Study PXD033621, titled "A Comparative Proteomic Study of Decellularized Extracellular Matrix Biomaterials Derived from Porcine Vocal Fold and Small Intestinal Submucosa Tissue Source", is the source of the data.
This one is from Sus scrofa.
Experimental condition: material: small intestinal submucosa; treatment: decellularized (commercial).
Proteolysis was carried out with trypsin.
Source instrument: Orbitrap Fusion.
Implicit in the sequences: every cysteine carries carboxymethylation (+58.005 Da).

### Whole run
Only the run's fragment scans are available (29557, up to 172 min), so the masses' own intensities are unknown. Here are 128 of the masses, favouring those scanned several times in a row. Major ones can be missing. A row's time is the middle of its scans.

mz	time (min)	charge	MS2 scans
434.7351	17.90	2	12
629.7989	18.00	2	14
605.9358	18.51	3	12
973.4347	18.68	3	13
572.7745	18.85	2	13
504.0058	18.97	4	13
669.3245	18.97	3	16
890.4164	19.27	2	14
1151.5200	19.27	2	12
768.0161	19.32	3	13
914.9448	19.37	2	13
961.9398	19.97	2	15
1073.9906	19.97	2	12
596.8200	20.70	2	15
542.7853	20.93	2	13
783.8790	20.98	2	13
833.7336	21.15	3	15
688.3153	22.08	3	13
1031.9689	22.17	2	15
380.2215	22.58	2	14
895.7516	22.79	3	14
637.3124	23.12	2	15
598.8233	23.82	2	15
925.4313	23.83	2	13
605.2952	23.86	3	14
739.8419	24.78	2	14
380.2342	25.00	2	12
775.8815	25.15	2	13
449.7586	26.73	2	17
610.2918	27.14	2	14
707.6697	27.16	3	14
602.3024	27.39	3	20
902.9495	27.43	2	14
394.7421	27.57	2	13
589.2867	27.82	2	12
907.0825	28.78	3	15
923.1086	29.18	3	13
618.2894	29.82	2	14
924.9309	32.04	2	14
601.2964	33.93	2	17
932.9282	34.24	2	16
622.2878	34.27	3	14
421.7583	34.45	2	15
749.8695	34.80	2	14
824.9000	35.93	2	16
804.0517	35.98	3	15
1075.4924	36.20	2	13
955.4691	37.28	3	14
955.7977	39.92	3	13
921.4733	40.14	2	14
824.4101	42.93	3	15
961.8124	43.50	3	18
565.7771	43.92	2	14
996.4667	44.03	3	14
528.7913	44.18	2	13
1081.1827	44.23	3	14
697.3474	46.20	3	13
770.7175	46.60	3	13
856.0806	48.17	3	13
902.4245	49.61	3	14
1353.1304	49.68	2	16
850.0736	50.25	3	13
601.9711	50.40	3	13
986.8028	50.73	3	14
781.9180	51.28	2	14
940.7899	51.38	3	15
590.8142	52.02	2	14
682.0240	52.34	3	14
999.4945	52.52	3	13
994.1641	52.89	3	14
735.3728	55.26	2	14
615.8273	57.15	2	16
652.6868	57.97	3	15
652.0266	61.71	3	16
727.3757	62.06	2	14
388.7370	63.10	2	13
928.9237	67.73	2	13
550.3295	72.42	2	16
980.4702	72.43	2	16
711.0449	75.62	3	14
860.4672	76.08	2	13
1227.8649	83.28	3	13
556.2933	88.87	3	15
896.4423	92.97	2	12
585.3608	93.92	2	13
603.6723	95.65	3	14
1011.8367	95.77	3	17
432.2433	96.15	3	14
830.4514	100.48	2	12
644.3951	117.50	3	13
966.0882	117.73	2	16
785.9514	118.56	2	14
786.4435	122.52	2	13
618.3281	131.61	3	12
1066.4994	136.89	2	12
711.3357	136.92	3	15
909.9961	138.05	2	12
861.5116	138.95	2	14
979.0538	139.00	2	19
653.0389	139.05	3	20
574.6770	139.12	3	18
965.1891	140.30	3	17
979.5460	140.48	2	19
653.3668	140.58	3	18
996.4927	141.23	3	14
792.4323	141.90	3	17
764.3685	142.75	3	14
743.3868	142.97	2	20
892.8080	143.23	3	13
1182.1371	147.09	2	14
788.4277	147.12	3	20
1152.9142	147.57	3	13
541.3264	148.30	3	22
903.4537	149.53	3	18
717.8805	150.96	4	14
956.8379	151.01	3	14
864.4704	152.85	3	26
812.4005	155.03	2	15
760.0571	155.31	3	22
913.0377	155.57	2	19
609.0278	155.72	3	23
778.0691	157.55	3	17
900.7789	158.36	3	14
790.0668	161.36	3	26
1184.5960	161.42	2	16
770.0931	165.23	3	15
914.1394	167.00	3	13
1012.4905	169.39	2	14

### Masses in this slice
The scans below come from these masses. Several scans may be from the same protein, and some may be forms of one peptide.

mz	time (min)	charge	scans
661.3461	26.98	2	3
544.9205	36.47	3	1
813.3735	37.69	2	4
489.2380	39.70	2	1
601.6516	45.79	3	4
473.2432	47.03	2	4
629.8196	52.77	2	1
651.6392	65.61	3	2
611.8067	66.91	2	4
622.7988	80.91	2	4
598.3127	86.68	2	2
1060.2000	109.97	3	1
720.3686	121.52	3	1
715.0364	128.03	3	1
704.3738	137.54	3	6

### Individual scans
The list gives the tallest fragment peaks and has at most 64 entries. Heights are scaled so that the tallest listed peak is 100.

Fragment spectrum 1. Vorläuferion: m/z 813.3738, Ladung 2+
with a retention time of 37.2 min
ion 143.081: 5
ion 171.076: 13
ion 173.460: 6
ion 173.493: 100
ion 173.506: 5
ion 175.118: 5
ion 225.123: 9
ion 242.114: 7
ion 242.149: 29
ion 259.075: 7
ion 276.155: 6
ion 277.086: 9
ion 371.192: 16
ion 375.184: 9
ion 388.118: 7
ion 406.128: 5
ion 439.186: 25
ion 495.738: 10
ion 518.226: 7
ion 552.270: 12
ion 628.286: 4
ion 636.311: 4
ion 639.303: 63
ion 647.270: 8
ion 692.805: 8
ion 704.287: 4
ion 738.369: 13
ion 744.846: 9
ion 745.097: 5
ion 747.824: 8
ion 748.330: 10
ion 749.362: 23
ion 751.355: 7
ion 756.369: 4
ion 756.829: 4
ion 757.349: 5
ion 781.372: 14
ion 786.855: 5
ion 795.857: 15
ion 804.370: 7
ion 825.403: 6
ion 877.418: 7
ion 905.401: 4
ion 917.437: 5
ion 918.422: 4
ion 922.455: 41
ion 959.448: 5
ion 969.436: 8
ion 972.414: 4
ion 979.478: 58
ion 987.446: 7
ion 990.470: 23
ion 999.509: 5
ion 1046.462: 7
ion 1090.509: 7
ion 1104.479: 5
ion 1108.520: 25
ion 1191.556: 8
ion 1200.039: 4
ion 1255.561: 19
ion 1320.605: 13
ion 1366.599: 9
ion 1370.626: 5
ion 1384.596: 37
Potential peptides:
1. LQEM(+15.99)EGPSVSIM(+31.99)EK, probability 90%
Assigned peaks: b2-NH3 225.12; internal GPS 242.11; b2 242.15; internal EM(+15.99)-H2O 259.08; y2 276.16; internal EM(+15.99) 277.09; b3 371.19; internal EM(+15.99)E-H2O 388.12; internal EM(+15.99)E 406.13; y3 439.19; b4 518.23; y4 552.27; y11^2 628.29; y5 639.30; b5 647.27; y12^2 692.81; b6 704.29; y6 738.37; y13-H2O^2 747.82; y13-H2O^2+i 748.33; y13^2 756.83; precursor-CH4SO^2 781.37; precursor-H2O^2 804.37; y7 825.40; y8 922.46; a9 959.45; b9-H2O 969.44; y9 979.48; b9 987.45; y10-H2O 1090.51; y10 1108.52; y11-CH4SO 1191.56; y11 1255.56; y12-CH4SO 1320.61; y12-H2O 1366.60; y12 1384.60

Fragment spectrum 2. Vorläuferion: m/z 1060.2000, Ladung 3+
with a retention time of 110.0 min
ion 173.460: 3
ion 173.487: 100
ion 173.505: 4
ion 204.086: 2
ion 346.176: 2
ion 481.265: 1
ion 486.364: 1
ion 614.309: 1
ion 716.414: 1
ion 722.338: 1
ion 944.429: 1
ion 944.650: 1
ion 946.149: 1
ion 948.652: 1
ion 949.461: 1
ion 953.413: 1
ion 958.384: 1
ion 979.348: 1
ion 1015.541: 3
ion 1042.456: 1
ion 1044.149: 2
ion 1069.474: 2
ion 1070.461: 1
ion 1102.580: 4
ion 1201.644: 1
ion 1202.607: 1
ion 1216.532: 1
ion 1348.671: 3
Potential peptides:
1. VTYLTAQGDPAEEVVGTVM(+15.99)VSGNQN(+0.98)DLLLK, probability 50%
Assigned peaks: b3-H2O 346.18; y4 486.36; y6 716.41; b9 949.46; y9 1015.54; y10 1102.58; y11 1201.64; y12 1348.67

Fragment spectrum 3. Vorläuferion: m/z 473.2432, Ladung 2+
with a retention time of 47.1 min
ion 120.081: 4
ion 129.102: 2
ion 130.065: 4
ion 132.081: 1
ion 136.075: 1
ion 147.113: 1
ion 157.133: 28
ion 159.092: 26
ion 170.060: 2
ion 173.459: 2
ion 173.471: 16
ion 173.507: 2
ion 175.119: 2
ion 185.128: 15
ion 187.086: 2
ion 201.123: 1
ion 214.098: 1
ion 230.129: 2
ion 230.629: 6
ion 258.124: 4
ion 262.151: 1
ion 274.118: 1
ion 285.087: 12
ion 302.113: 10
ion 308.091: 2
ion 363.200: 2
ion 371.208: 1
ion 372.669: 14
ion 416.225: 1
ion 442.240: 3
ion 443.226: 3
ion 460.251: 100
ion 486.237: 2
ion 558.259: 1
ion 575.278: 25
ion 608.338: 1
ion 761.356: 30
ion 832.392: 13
Potential peptides:
1. LAWDPTSR, probability 99%
Assigned peaks: a2 157.13; immonium W 159.09; y1 175.12; b2 185.13; internal AW-CO 230.13; y4^2 230.63; internal AW 258.12; y2 262.15; internal WD-CO 274.12; internal WD 302.11; y3 363.20; b3 371.21; y6-NH3^2 372.67; y4-H2O 442.24; y4-NH3 443.23; y4 460.25; b4 486.24; y5 575.28; y6 761.36; y7 832.39

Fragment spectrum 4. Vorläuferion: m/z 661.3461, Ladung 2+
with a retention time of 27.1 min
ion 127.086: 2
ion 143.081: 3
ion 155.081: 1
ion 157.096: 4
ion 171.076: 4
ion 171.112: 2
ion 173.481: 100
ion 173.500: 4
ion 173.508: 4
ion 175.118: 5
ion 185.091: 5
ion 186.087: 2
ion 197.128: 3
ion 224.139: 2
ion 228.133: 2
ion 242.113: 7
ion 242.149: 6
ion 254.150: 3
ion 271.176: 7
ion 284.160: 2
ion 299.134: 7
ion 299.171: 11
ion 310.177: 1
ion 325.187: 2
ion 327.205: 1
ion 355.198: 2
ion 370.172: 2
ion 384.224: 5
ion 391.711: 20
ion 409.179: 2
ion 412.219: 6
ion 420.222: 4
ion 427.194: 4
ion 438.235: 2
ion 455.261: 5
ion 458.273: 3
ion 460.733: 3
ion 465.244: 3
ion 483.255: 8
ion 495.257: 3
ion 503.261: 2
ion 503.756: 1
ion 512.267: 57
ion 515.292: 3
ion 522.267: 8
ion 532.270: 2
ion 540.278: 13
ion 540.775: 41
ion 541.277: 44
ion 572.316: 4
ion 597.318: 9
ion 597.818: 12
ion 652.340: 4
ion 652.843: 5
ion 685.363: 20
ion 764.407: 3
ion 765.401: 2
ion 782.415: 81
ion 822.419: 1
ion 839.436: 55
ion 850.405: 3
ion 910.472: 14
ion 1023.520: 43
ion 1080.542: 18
Potential peptides:
1. GALGP(+15.99)AGPP(+15.99)GGP(+15.99)GLR, probability 75%
Assigned peaks: internal GP-CO 127.09; internal GP(+15.99)-CO 143.08; internal GP 155.08; internal P(+15.99)A-CO 157.10; internal GP(+15.99) 171.08; internal LG 171.11; y1 175.12; internal P(+15.99)A 185.09; b3-H2O 224.14; internal GP(+15.99)A 242.11; b3 242.15; y2-NH3 271.18; internal LGP(+15.99) 284.16; internal GP(+15.99)AG 299.13; b4 299.17; internal ALGP(+15.99) 355.20; a5 384.22; y8^2 391.71; b5 412.22; y9^2 420.22; a6 455.26; y4 458.27; b6-H2O 465.24; b6 483.26; y11-NH3^2 503.76; y11^2 512.27; y5 515.29; b7-H2O 522.27; b7 540.28; y12^2 540.78; y12^2+i 541.28; y6 572.32; y13^2 597.32; y13^2+i 597.82; precursor-H2O^2 652.34; precursor-H2O^2+i 652.84; y7 685.36; y8 782.42; y9 839.44; y10 910.47; y11 1023.52; y12 1080.54

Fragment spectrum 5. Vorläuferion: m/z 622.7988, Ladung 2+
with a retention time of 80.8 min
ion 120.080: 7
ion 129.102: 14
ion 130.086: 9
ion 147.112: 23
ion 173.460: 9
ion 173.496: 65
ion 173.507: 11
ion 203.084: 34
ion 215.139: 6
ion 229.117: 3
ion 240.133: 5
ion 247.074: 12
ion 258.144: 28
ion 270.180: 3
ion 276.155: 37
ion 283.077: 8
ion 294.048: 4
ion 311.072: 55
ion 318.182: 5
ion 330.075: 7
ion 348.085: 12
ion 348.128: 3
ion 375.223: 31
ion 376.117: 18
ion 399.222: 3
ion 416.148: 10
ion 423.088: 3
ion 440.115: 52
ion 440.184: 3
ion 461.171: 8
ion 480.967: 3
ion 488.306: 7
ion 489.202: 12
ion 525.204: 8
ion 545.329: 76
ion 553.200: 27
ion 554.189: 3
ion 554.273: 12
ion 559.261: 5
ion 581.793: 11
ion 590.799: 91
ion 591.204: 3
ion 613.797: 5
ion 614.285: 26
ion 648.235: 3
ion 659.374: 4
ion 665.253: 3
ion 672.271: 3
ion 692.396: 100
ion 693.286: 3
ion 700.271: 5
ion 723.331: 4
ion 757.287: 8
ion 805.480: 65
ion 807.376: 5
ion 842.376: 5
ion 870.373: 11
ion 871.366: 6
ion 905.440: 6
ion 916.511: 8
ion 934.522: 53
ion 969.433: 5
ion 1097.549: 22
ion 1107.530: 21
Potential peptides:
1. M(+15.99)M(+31.99)ELFGLVEK, probability 90%
Assigned peaks: immonium F 120.08; y1-H2O 129.10; y1-NH3 130.09; y1 147.11; internal VE 229.12; b2-CH4SO 247.07; y2-H2O 258.14; internal GLV 270.18; y2 276.16; a2 283.08; b2 311.07; internal LFG 318.18; y3 375.22; b3-CH4SO 376.12; internal GLVE 399.22; b3 440.12; y4 488.31; b4-CH4SO 489.20; a4 525.20; y5 545.33; b4 553.20; precursor-CH4SO^2 590.80; precursor-H2O^2 613.80; precursor-NH3^2 614.29; a5 672.27; y6 692.40; b6-CH4SO 693.29; b5 700.27; b6 757.29; y7 805.48; a7 842.38; b7 870.37; b8-CH4SO 905.44; y8-H2O 916.51; y8 934.52; b8 969.43; y9 1097.55

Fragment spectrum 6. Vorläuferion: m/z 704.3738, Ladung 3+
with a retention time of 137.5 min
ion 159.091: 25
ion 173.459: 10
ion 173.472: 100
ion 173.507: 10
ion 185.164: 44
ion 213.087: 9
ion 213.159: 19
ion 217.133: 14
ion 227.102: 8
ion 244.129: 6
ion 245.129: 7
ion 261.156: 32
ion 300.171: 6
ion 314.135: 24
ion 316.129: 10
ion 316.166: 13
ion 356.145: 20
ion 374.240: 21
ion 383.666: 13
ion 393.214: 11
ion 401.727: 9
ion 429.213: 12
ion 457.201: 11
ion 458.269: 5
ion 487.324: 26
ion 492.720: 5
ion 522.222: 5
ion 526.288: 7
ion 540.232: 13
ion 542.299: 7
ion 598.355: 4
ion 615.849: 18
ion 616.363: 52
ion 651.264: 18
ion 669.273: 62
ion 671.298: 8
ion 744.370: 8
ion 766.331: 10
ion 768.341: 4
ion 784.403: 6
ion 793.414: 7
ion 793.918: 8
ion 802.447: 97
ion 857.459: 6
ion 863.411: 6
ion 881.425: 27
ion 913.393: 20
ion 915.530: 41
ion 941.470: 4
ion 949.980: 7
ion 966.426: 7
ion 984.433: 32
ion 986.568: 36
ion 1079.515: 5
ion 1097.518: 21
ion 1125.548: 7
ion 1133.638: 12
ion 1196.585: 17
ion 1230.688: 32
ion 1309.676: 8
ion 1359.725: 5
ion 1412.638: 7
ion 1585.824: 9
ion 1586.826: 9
Potential peptides:
1. VLPDTPEEPFALWEILNK, probability 99%
Assigned peaks: immonium W 159.09; a2 185.16; internal PD 213.09; b2 213.16; internal PF-CO 217.13; internal PE 227.10; y2-NH3 244.13; internal PF 245.13; y2 261.16; y5-NH3^2 300.17; internal PDT 314.14; internal WE 316.13; internal PFA 316.17; internal PEE 356.15; y3 374.24; y6-NH3^2 393.21; y6^2 401.73; internal LWE 429.21; y7^2 458.27; y4 487.32; b5 526.29; internal PDTPE 540.23; internal LWEI 542.30; y5-H2O 598.36; y10^2 615.85; y5 616.36; internal PDTPEE 669.27; internal PFALWE 744.37; y13^2 793.41; y13^2+i 793.92; y6 802.45; b8-H2O 863.41; b8 881.43; y7 915.53; y16-NH3^2 941.47; y16^2 949.98; y8 986.57; b10 1125.55; y9 1133.64; b11 1196.59; y10 1230.69; b12 1309.68; y11 1359.73; y13 1585.82; y13+i 1586.83

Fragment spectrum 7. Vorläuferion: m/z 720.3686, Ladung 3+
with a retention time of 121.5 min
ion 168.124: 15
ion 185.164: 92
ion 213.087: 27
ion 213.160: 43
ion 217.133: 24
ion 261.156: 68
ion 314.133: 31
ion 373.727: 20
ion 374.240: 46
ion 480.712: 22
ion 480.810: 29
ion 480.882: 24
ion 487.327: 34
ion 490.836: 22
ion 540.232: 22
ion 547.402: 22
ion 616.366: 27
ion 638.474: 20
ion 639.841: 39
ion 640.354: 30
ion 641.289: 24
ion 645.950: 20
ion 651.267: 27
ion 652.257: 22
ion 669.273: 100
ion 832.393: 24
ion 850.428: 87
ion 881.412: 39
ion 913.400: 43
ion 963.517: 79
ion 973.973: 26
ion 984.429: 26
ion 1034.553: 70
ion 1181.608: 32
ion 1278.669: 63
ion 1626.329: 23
Potential peptides:
1. VLP(+15.99)DTP(+15.99)EEPFALW(+15.99)EILNK, probability 15%
2. VLP(+15.99)DTP(+15.99)EEP(+15.99)FALWEILNK, probability 10%
Assigned peaks, taking the likeliest candidate: a2 185.16; b2 213.16; y2 261.16; y3 374.24; y4 487.33; y5 616.37; y16^2 973.97

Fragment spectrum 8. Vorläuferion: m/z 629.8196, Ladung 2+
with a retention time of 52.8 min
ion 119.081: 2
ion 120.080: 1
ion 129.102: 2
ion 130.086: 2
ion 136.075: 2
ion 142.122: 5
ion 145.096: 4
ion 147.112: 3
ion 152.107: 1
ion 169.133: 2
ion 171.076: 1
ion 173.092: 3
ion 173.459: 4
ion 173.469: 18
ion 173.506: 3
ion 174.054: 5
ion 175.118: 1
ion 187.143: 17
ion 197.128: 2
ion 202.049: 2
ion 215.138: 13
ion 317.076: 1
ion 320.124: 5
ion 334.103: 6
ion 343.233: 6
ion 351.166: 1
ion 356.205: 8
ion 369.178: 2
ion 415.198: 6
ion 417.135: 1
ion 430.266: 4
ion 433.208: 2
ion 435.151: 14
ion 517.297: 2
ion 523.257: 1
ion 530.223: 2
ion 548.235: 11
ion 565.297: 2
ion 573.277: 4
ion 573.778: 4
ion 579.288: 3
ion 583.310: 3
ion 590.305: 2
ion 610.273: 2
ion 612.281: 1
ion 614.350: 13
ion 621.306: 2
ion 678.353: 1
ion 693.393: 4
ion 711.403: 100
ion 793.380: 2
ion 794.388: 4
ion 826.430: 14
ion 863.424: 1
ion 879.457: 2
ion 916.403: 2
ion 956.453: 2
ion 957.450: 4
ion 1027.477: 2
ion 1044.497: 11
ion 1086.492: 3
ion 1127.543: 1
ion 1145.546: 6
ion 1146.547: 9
Potential peptides:
1. ITW(+31.99)DPPSSPVK, probability 90%
Assigned peaks: y1-H2O 129.10; y1-NH3 130.09; y1 147.11; a2 187.14; b2-H2O 197.13; b2 215.14; internal TW(+31.99) 320.12; internal W(+31.99)D 334.10; y3 343.23; y7^2 356.21; internal PPSS 369.18; b3-H2O 415.20; y4 430.27; b3 433.21; internal TW(+31.99)D 435.15; y5 517.30; b4-H2O 530.22; b4 548.24; internal PPSSPV 565.30; y10^2 573.28; y10^2+i 573.78; y6 614.35; precursor-NH3^2 621.31; y7-H2O 693.39; y7 711.40; y8 826.43; b8 916.40; y9-NH3 1027.48; y9 1044.50; y10-H2O 1127.54; y10 1145.55

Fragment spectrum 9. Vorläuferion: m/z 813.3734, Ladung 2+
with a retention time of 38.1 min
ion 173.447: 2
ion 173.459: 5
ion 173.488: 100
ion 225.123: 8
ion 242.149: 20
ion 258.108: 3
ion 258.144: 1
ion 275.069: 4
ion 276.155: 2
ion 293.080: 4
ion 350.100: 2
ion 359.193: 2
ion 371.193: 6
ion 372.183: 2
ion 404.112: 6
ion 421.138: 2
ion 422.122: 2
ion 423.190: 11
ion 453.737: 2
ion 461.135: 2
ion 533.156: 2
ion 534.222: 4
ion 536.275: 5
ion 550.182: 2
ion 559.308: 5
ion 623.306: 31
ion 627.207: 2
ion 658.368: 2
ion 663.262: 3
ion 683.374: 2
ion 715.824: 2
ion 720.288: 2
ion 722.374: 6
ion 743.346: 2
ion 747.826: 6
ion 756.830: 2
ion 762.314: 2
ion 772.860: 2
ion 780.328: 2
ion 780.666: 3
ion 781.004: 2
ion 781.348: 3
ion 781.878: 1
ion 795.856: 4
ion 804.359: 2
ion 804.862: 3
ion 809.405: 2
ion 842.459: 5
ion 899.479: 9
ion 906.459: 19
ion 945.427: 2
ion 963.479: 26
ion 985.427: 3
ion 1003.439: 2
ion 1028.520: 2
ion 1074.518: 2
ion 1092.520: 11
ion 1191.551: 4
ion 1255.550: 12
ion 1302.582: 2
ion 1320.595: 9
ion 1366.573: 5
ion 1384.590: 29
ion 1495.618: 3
The same precursor as scan 1. A modification may sit on another residue here, which would move the fragments between the two sites. The peaks in common include scan 1's b2, b3, y2, y11, y12 and y13^2.
Potential peptides:
1. LQEM(+31.99)EGPSVSIM(+15.99)EK, probability 90%
Assigned peaks: b2-NH3 225.12; b2 242.15; internal QE 258.11; y2-H2O 258.14; internal EM(+31.99)-H2O 275.07; y2 276.16; internal EM(+31.99) 293.08; internal M(+31.99)EG 350.10; y3-CH4SO 359.19; b3 371.19; internal EM(+31.99)E-H2O 404.11; internal QEM(+31.99) 421.14; internal EM(+31.99)E 422.12; y3 423.19; y8^2 453.74; b4 534.22; y4 536.28; internal QEM(+31.99)E 550.18; y5-CH4SO 559.31; y5 623.31; b5 663.26; b6 720.29; y6 722.37; y13-H2O^2 747.83; y13^2 756.83; precursor-H2O^2 804.36; precursor-NH3^2 804.86; y7 809.41; y8-CH4SO 842.46; y9-CH4SO 899.48; y8 906.46; y9 963.48; b9-H2O 985.43; b9 1003.44; y10-CH4SO 1028.52; y10-H2O 1074.52; y10 1092.52; y11-CH4SO 1191.55; y11 1255.55; y12-CH4SO 1320.60; y12-H2O 1366.57; y12 1384.59; y13-NH3 1495.62

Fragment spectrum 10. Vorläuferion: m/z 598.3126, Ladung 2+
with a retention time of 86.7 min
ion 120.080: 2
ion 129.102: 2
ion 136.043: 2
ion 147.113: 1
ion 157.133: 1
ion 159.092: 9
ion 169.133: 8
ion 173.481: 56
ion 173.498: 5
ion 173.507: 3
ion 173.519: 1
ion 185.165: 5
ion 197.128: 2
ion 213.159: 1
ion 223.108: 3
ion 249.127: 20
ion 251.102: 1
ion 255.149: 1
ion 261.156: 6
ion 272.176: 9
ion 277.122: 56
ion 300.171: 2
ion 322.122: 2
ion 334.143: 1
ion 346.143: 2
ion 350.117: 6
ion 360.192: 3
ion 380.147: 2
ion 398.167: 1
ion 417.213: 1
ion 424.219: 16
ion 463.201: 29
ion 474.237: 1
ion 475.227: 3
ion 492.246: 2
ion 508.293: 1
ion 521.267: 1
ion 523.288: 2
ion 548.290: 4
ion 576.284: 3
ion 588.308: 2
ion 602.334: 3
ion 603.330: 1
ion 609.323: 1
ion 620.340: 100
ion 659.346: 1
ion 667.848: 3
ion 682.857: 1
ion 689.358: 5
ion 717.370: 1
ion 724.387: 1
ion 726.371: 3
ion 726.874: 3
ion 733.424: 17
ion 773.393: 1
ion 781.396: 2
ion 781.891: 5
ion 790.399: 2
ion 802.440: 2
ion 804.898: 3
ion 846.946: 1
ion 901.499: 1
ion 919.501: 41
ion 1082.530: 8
Potential peptides:
1. LM(+31.99)WIPVYGGK, probability 90%
Assigned peaks: y1-H2O 129.10; y1 147.11; immonium W 159.09; internal PV-CO 169.13; internal PV 197.13; a2 249.13; y3 261.16; internal WI-CO 272.18; b2 277.12; internal WI 300.17; internal M(+31.99)W-CO 322.12; internal M(+31.99)W 350.12; internal PVY 360.19; internal PVYG 417.21; y4 424.22; b3 463.20; internal PVYGG 474.24; y5 523.29; a4 548.29; b4 576.28; y6 620.34; y7 733.42; y8 919.50; y9 1082.53

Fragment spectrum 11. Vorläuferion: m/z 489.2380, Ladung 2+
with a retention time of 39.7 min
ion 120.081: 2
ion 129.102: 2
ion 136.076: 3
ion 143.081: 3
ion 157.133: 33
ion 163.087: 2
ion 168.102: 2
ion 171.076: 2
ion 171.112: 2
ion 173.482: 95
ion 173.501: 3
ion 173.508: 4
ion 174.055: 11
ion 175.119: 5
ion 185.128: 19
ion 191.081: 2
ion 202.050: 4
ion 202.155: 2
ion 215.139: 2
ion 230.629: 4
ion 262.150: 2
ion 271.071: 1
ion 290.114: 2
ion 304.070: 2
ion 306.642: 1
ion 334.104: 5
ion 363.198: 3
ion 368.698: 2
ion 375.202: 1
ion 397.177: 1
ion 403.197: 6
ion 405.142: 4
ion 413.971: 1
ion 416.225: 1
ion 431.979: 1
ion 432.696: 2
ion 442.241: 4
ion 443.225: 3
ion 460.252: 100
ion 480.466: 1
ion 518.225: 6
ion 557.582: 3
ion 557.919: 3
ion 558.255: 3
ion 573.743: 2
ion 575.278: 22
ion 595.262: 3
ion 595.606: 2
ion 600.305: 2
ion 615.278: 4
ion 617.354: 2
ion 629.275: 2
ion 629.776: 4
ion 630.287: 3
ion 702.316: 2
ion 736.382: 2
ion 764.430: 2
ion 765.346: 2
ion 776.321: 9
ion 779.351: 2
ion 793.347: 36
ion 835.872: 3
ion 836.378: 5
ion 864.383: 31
Against scan 3, this peptide measures about 31.99 Da heavier. Shared peaks include scan 3's b2, y1, y2, y3, y4, y4^2 and y5. Shifted by that mass: that scan's b3 to 403.20, b4 to 518.23, y6 to 793.35, y7 to 864.38.
Potential peptides:
1. LAW(+31.99)DPTSR, probability 90%
Assigned peaks: a2 157.13; y1 175.12; b2 185.13; y4^2 230.63; y2 262.15; internal AW(+31.99) 290.11; internal W(+31.99)D 334.10; y3 363.20; a3 375.20; y6^2 397.18; b3 403.20; internal AW(+31.99)D 405.14; y7^2 432.70; y4-H2O 442.24; y4-NH3 443.23; y4 460.25; b4 518.23; y5-NH3 558.26; y5 575.28; b5 615.28; y6-NH3 776.32; y6 793.35; y7 864.38

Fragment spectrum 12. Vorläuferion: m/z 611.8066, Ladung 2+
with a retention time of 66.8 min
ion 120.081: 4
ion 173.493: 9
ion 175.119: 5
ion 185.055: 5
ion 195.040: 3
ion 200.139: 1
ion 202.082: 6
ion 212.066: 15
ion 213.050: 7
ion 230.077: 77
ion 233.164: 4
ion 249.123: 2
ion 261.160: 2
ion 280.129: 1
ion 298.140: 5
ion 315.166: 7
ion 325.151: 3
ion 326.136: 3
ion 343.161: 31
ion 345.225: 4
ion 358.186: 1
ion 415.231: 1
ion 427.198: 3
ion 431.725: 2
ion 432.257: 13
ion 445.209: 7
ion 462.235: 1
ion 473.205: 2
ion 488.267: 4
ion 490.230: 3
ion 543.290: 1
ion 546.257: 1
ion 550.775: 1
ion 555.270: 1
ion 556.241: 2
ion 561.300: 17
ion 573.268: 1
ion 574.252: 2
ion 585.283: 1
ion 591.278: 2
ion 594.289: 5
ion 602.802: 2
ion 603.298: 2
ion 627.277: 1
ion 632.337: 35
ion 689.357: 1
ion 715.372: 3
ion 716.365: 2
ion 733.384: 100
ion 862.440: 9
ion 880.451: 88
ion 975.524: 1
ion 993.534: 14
Potential peptides:
1. DNLFTAESGIR, probability 99%
Assigned peaks: immonium F 120.08; y1 175.12; a2 202.08; b2-H2O 212.07; b2-NH3 213.05; b2 230.08; internal LF-CO 233.16; internal FT 249.12; internal LF 261.16; a3 315.17; b3-H2O 325.15; b3-NH3 326.14; b3 343.16; y3 345.23; y7-H2O^2 358.19; y4-NH3 415.23; y8-H2O^2 431.73; y4 432.26; a4 462.24; b4-NH3 473.21; y9-H2O^2 488.27; b4 490.23; y5-H2O 543.29; y5 561.30; b5-H2O 573.27; b5-NH3 574.25; b5 591.28; precursor-H2O^2 602.80; precursor-NH3^2 603.30; y6 632.34; y7-H2O 715.37; y7 733.38; y8-H2O 862.44; y8 880.45; y9-H2O 975.52; y9 993.53

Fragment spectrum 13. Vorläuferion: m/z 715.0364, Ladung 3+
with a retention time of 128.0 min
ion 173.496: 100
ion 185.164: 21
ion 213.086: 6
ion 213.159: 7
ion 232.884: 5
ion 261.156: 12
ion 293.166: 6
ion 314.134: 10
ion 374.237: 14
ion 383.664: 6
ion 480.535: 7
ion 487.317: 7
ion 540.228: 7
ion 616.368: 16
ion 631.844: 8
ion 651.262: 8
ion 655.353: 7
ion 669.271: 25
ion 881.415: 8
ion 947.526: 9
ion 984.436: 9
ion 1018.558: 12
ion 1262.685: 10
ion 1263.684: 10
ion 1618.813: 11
Potential peptides:
1. VLPDTPEEPFALW(+31.99)EILNK, probability 40%
Assigned peaks: a2 185.16; b2 213.16; y2 261.16; internal PDT 314.13; y3 374.24; y4 487.32; internal PDTPE 540.23; y5 616.37; y10^2 631.84; internal PDTPEE 669.27; b8 881.42; y7 947.53; y8 1018.56; y10 1262.69; y10+i 1263.68

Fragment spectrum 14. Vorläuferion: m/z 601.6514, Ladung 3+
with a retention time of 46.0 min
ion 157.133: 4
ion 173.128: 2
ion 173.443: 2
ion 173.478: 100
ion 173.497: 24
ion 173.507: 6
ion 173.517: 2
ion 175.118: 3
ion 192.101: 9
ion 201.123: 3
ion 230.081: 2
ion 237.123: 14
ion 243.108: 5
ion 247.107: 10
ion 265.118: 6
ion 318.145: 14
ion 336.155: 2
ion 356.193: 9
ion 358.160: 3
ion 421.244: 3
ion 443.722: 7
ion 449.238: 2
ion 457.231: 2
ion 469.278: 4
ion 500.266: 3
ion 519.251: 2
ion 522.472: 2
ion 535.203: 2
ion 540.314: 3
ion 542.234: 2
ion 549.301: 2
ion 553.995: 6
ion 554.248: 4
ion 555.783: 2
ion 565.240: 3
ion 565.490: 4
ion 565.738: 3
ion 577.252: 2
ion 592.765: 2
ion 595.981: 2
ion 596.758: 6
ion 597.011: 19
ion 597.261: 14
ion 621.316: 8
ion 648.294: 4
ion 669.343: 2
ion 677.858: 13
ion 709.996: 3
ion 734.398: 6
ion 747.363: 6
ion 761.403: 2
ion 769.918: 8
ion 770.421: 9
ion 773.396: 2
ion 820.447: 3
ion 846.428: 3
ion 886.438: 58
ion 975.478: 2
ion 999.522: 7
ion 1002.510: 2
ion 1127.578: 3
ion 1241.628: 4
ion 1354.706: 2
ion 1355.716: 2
Potential peptides:
1. YTAILNQIP(+15.99)SHSSSIR, probability 85%
Assigned peaks: y1 175.12; a2 237.12; b2-H2O 247.11; b2 265.12; b3-H2O 318.15; b3 336.16; internal LNQ 356.19; a4 421.24; y8^2 443.72; b4 449.24; internal ILNQ 469.28; y9^2 500.27; y5 549.30; y10-NH3^2 555.78; precursor-NH3^3 595.98; y11^2 621.32; y12^2 677.86; y13^2 734.40; y14-NH3^2 761.40; y14^2 769.92; y14^2+i 770.42; y7 773.40; y15^2 820.45; y8 886.44; y9 999.52; y10 1127.58; y11 1241.63; y12 1354.71; y12+i 1355.72

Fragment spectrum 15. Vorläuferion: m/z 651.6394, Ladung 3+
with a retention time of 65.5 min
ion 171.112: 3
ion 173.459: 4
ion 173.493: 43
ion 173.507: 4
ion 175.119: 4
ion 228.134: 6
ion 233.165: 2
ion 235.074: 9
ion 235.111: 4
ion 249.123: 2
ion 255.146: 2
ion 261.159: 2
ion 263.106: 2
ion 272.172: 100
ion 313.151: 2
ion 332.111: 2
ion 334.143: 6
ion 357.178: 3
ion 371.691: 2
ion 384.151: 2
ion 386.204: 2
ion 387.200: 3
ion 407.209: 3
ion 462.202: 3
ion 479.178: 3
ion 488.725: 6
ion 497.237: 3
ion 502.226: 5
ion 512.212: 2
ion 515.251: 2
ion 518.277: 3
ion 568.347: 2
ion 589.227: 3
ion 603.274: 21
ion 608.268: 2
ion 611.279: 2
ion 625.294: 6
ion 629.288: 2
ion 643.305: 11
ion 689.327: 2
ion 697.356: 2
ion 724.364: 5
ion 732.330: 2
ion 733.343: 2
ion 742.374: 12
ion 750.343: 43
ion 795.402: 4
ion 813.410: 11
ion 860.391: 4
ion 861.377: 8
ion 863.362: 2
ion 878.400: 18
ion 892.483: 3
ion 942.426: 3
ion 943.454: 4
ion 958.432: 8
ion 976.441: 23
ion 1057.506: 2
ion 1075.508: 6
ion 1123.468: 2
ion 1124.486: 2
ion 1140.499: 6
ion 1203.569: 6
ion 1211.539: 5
Potential peptides:
1. IGADGTQVAM(+31.99)VQFTDDPR, probability 90%
Assigned peaks: b2 171.11; y1 175.12; internal QV 228.13; internal AM(+31.99) 235.07; internal M(+31.99)V-CO 235.11; internal FT 249.12; y2-NH3 255.15; internal M(+31.99)V 263.11; y2 272.17; internal TDD 332.11; internal VAM(+31.99) 334.14; b4 357.18; internal GTQV 386.20; y3 387.20; internal QVAM(+31.99) 462.20; internal FTDD 479.18; b6-H2O 497.24; y4 502.23; b6 515.25; y5 603.27; b7-H2O 625.29; b7 643.31; b8-H2O 724.36; y6-H2O 732.33; b8 742.37; y6 750.34; b9-H2O 795.40; b9 813.41; y7-H2O 860.39; y7-NH3 861.38; y7 878.40; b10-H2O 958.43; b10 976.44; b11-H2O 1057.51; b11 1075.51; y9-NH3 1123.47; y9 1140.50; b12 1203.57; y10 1211.54

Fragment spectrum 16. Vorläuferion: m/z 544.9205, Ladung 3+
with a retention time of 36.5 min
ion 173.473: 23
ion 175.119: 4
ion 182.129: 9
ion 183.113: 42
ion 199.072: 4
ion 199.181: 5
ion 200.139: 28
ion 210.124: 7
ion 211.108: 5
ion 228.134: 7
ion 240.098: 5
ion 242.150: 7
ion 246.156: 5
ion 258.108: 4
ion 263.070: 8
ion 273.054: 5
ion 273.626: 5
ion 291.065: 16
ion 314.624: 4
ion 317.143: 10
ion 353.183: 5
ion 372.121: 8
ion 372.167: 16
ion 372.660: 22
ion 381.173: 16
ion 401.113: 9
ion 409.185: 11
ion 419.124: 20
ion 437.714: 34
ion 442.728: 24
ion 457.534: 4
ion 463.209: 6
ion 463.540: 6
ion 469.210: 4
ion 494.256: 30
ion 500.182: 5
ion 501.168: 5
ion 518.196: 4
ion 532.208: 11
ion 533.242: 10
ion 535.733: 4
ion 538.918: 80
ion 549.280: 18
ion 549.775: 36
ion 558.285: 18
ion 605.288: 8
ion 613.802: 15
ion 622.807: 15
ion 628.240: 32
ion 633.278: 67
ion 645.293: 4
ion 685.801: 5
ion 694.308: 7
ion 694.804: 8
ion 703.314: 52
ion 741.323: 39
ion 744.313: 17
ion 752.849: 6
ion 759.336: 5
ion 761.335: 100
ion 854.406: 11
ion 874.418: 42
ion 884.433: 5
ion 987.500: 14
Potential peptides:
1. QVCEQLIQSHM(+31.99)AR, probability 90%
Assigned peaks: y1 175.12; a2 200.14; b2-H2O 210.12; b2-NH3 211.11; b2 228.13; internal EQ-H2O 240.10; internal QL 242.15; y2 246.16; internal EQ 258.11; internal CE-CO 263.07; internal CE-H2O 273.05; y4^2 273.63; internal CE 291.07; y5^2 317.14; b3-NH3 372.12; y6-H2O^2 372.17; y6-NH3^2 372.66; y6^2 381.17; internal CEQ-H2O 401.11; y3 409.19; internal CEQ 419.12; y7^2 437.71; y11^3 469.21; y8^2 494.26; b4-H2O 500.18; b4-NH3 501.17; b4 518.20; internal CEQL 532.21; precursor-H2O^3 538.92; y9-H2O^2 549.28; y9-NH3^2 549.78; y9^2 558.29; y10-H2O^2 613.80; y10^2 622.81; b5-H2O 628.24; y5 633.28; b11^2 694.31; y11-NH3^2 694.80; y11^2 703.31; b6-H2O 741.32; y6-NH3 744.31; y12^2 752.85; b6 759.34; y6 761.34; b7-H2O 854.41; y7 874.42; y8 987.50

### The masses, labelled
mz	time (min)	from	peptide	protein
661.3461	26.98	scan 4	GALGP(+15.99)AGPP(+15.99)GGP(+15.99)GLR (uncertain)	Collagen alpha-1(XIV) chain (A0A480NIR7), if the peptide is right
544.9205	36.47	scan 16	QVCEQLIQSHM(+31.99)AR	Collagen alpha-1(XIV) chain (A0A480NIR7)
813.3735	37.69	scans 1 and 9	LQEM(+31.99)EGPSVSIM(+15.99)EK	Collagen alpha-1(XIV) chain (A0A480NIR7)
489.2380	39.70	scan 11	LAW(+31.99)DPTSR	Collagen alpha-1(XIV) chain (A0A480NIR7)
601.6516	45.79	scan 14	YTAILNQIP(+15.99)SHSSSIR	Collagen alpha-1(XIV) chain (A0A480NIR7)
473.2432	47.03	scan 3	LAWDPTSR	Collagen alpha-1(XIV) chain (A0A480NIR7)
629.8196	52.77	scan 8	ITW(+31.99)DPPSSPVK	Collagen alpha-1(XIV) chain (A0A480NIR7)
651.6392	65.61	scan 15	IGADGTQVAM(+31.99)VQFTDDPR	Collagen alpha-1(XIV) chain (A0A480NIR7)
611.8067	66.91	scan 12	DNLFTAESGIR	Collagen alpha-1(XIV) chain (A0A480NIR7)
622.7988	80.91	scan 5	M(+15.99)M(+31.99)ELFGLVEK	Collagen alpha-1(XIV) chain (A0A480NIR7)
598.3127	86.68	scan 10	LM(+31.99)WIPVYGGK	Collagen alpha-1(XIV) chain (A0A480NIR7)
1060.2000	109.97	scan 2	VTYLTAQGDPAEEVVGTVM(+15.99)VSGNQN(+0.98)DLLLK (uncertain)	Collagen alpha-1(XIV) chain (A0A480NIR7), if the peptide is right
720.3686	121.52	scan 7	VLP(+15.99)DTP(+15.99)EEPFALW(+15.99)EILNK (only a guess)	Collagen alpha-1(XIV) chain (A0A480NIR7), if the peptide is right
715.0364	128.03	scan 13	VLPDTPEEPFALW(+31.99)EILNK (only a guess)	Collagen alpha-1(XIV) chain (A0A480NIR7), if the peptide is right
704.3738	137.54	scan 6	VLPDTPEEPFALWEILNK	Collagen alpha-1(XIV) chain (A0A480NIR7)

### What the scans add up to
- Scans 1, 3, 5, 6, 8, 9, 10, 11, 12, 14, 15 and 16: 10 peptides of Collagen alpha-1(XIV) chain (A0A480NIR7). These scans cover residues 553-560, 656-665, 847-857, 991-1004, 1065-1082, 1121-1131, 1232-1241, 1294-1311 and 1622-1650 of its 1796 residues. Scans 2, 4, 7 and 13 may belong here too.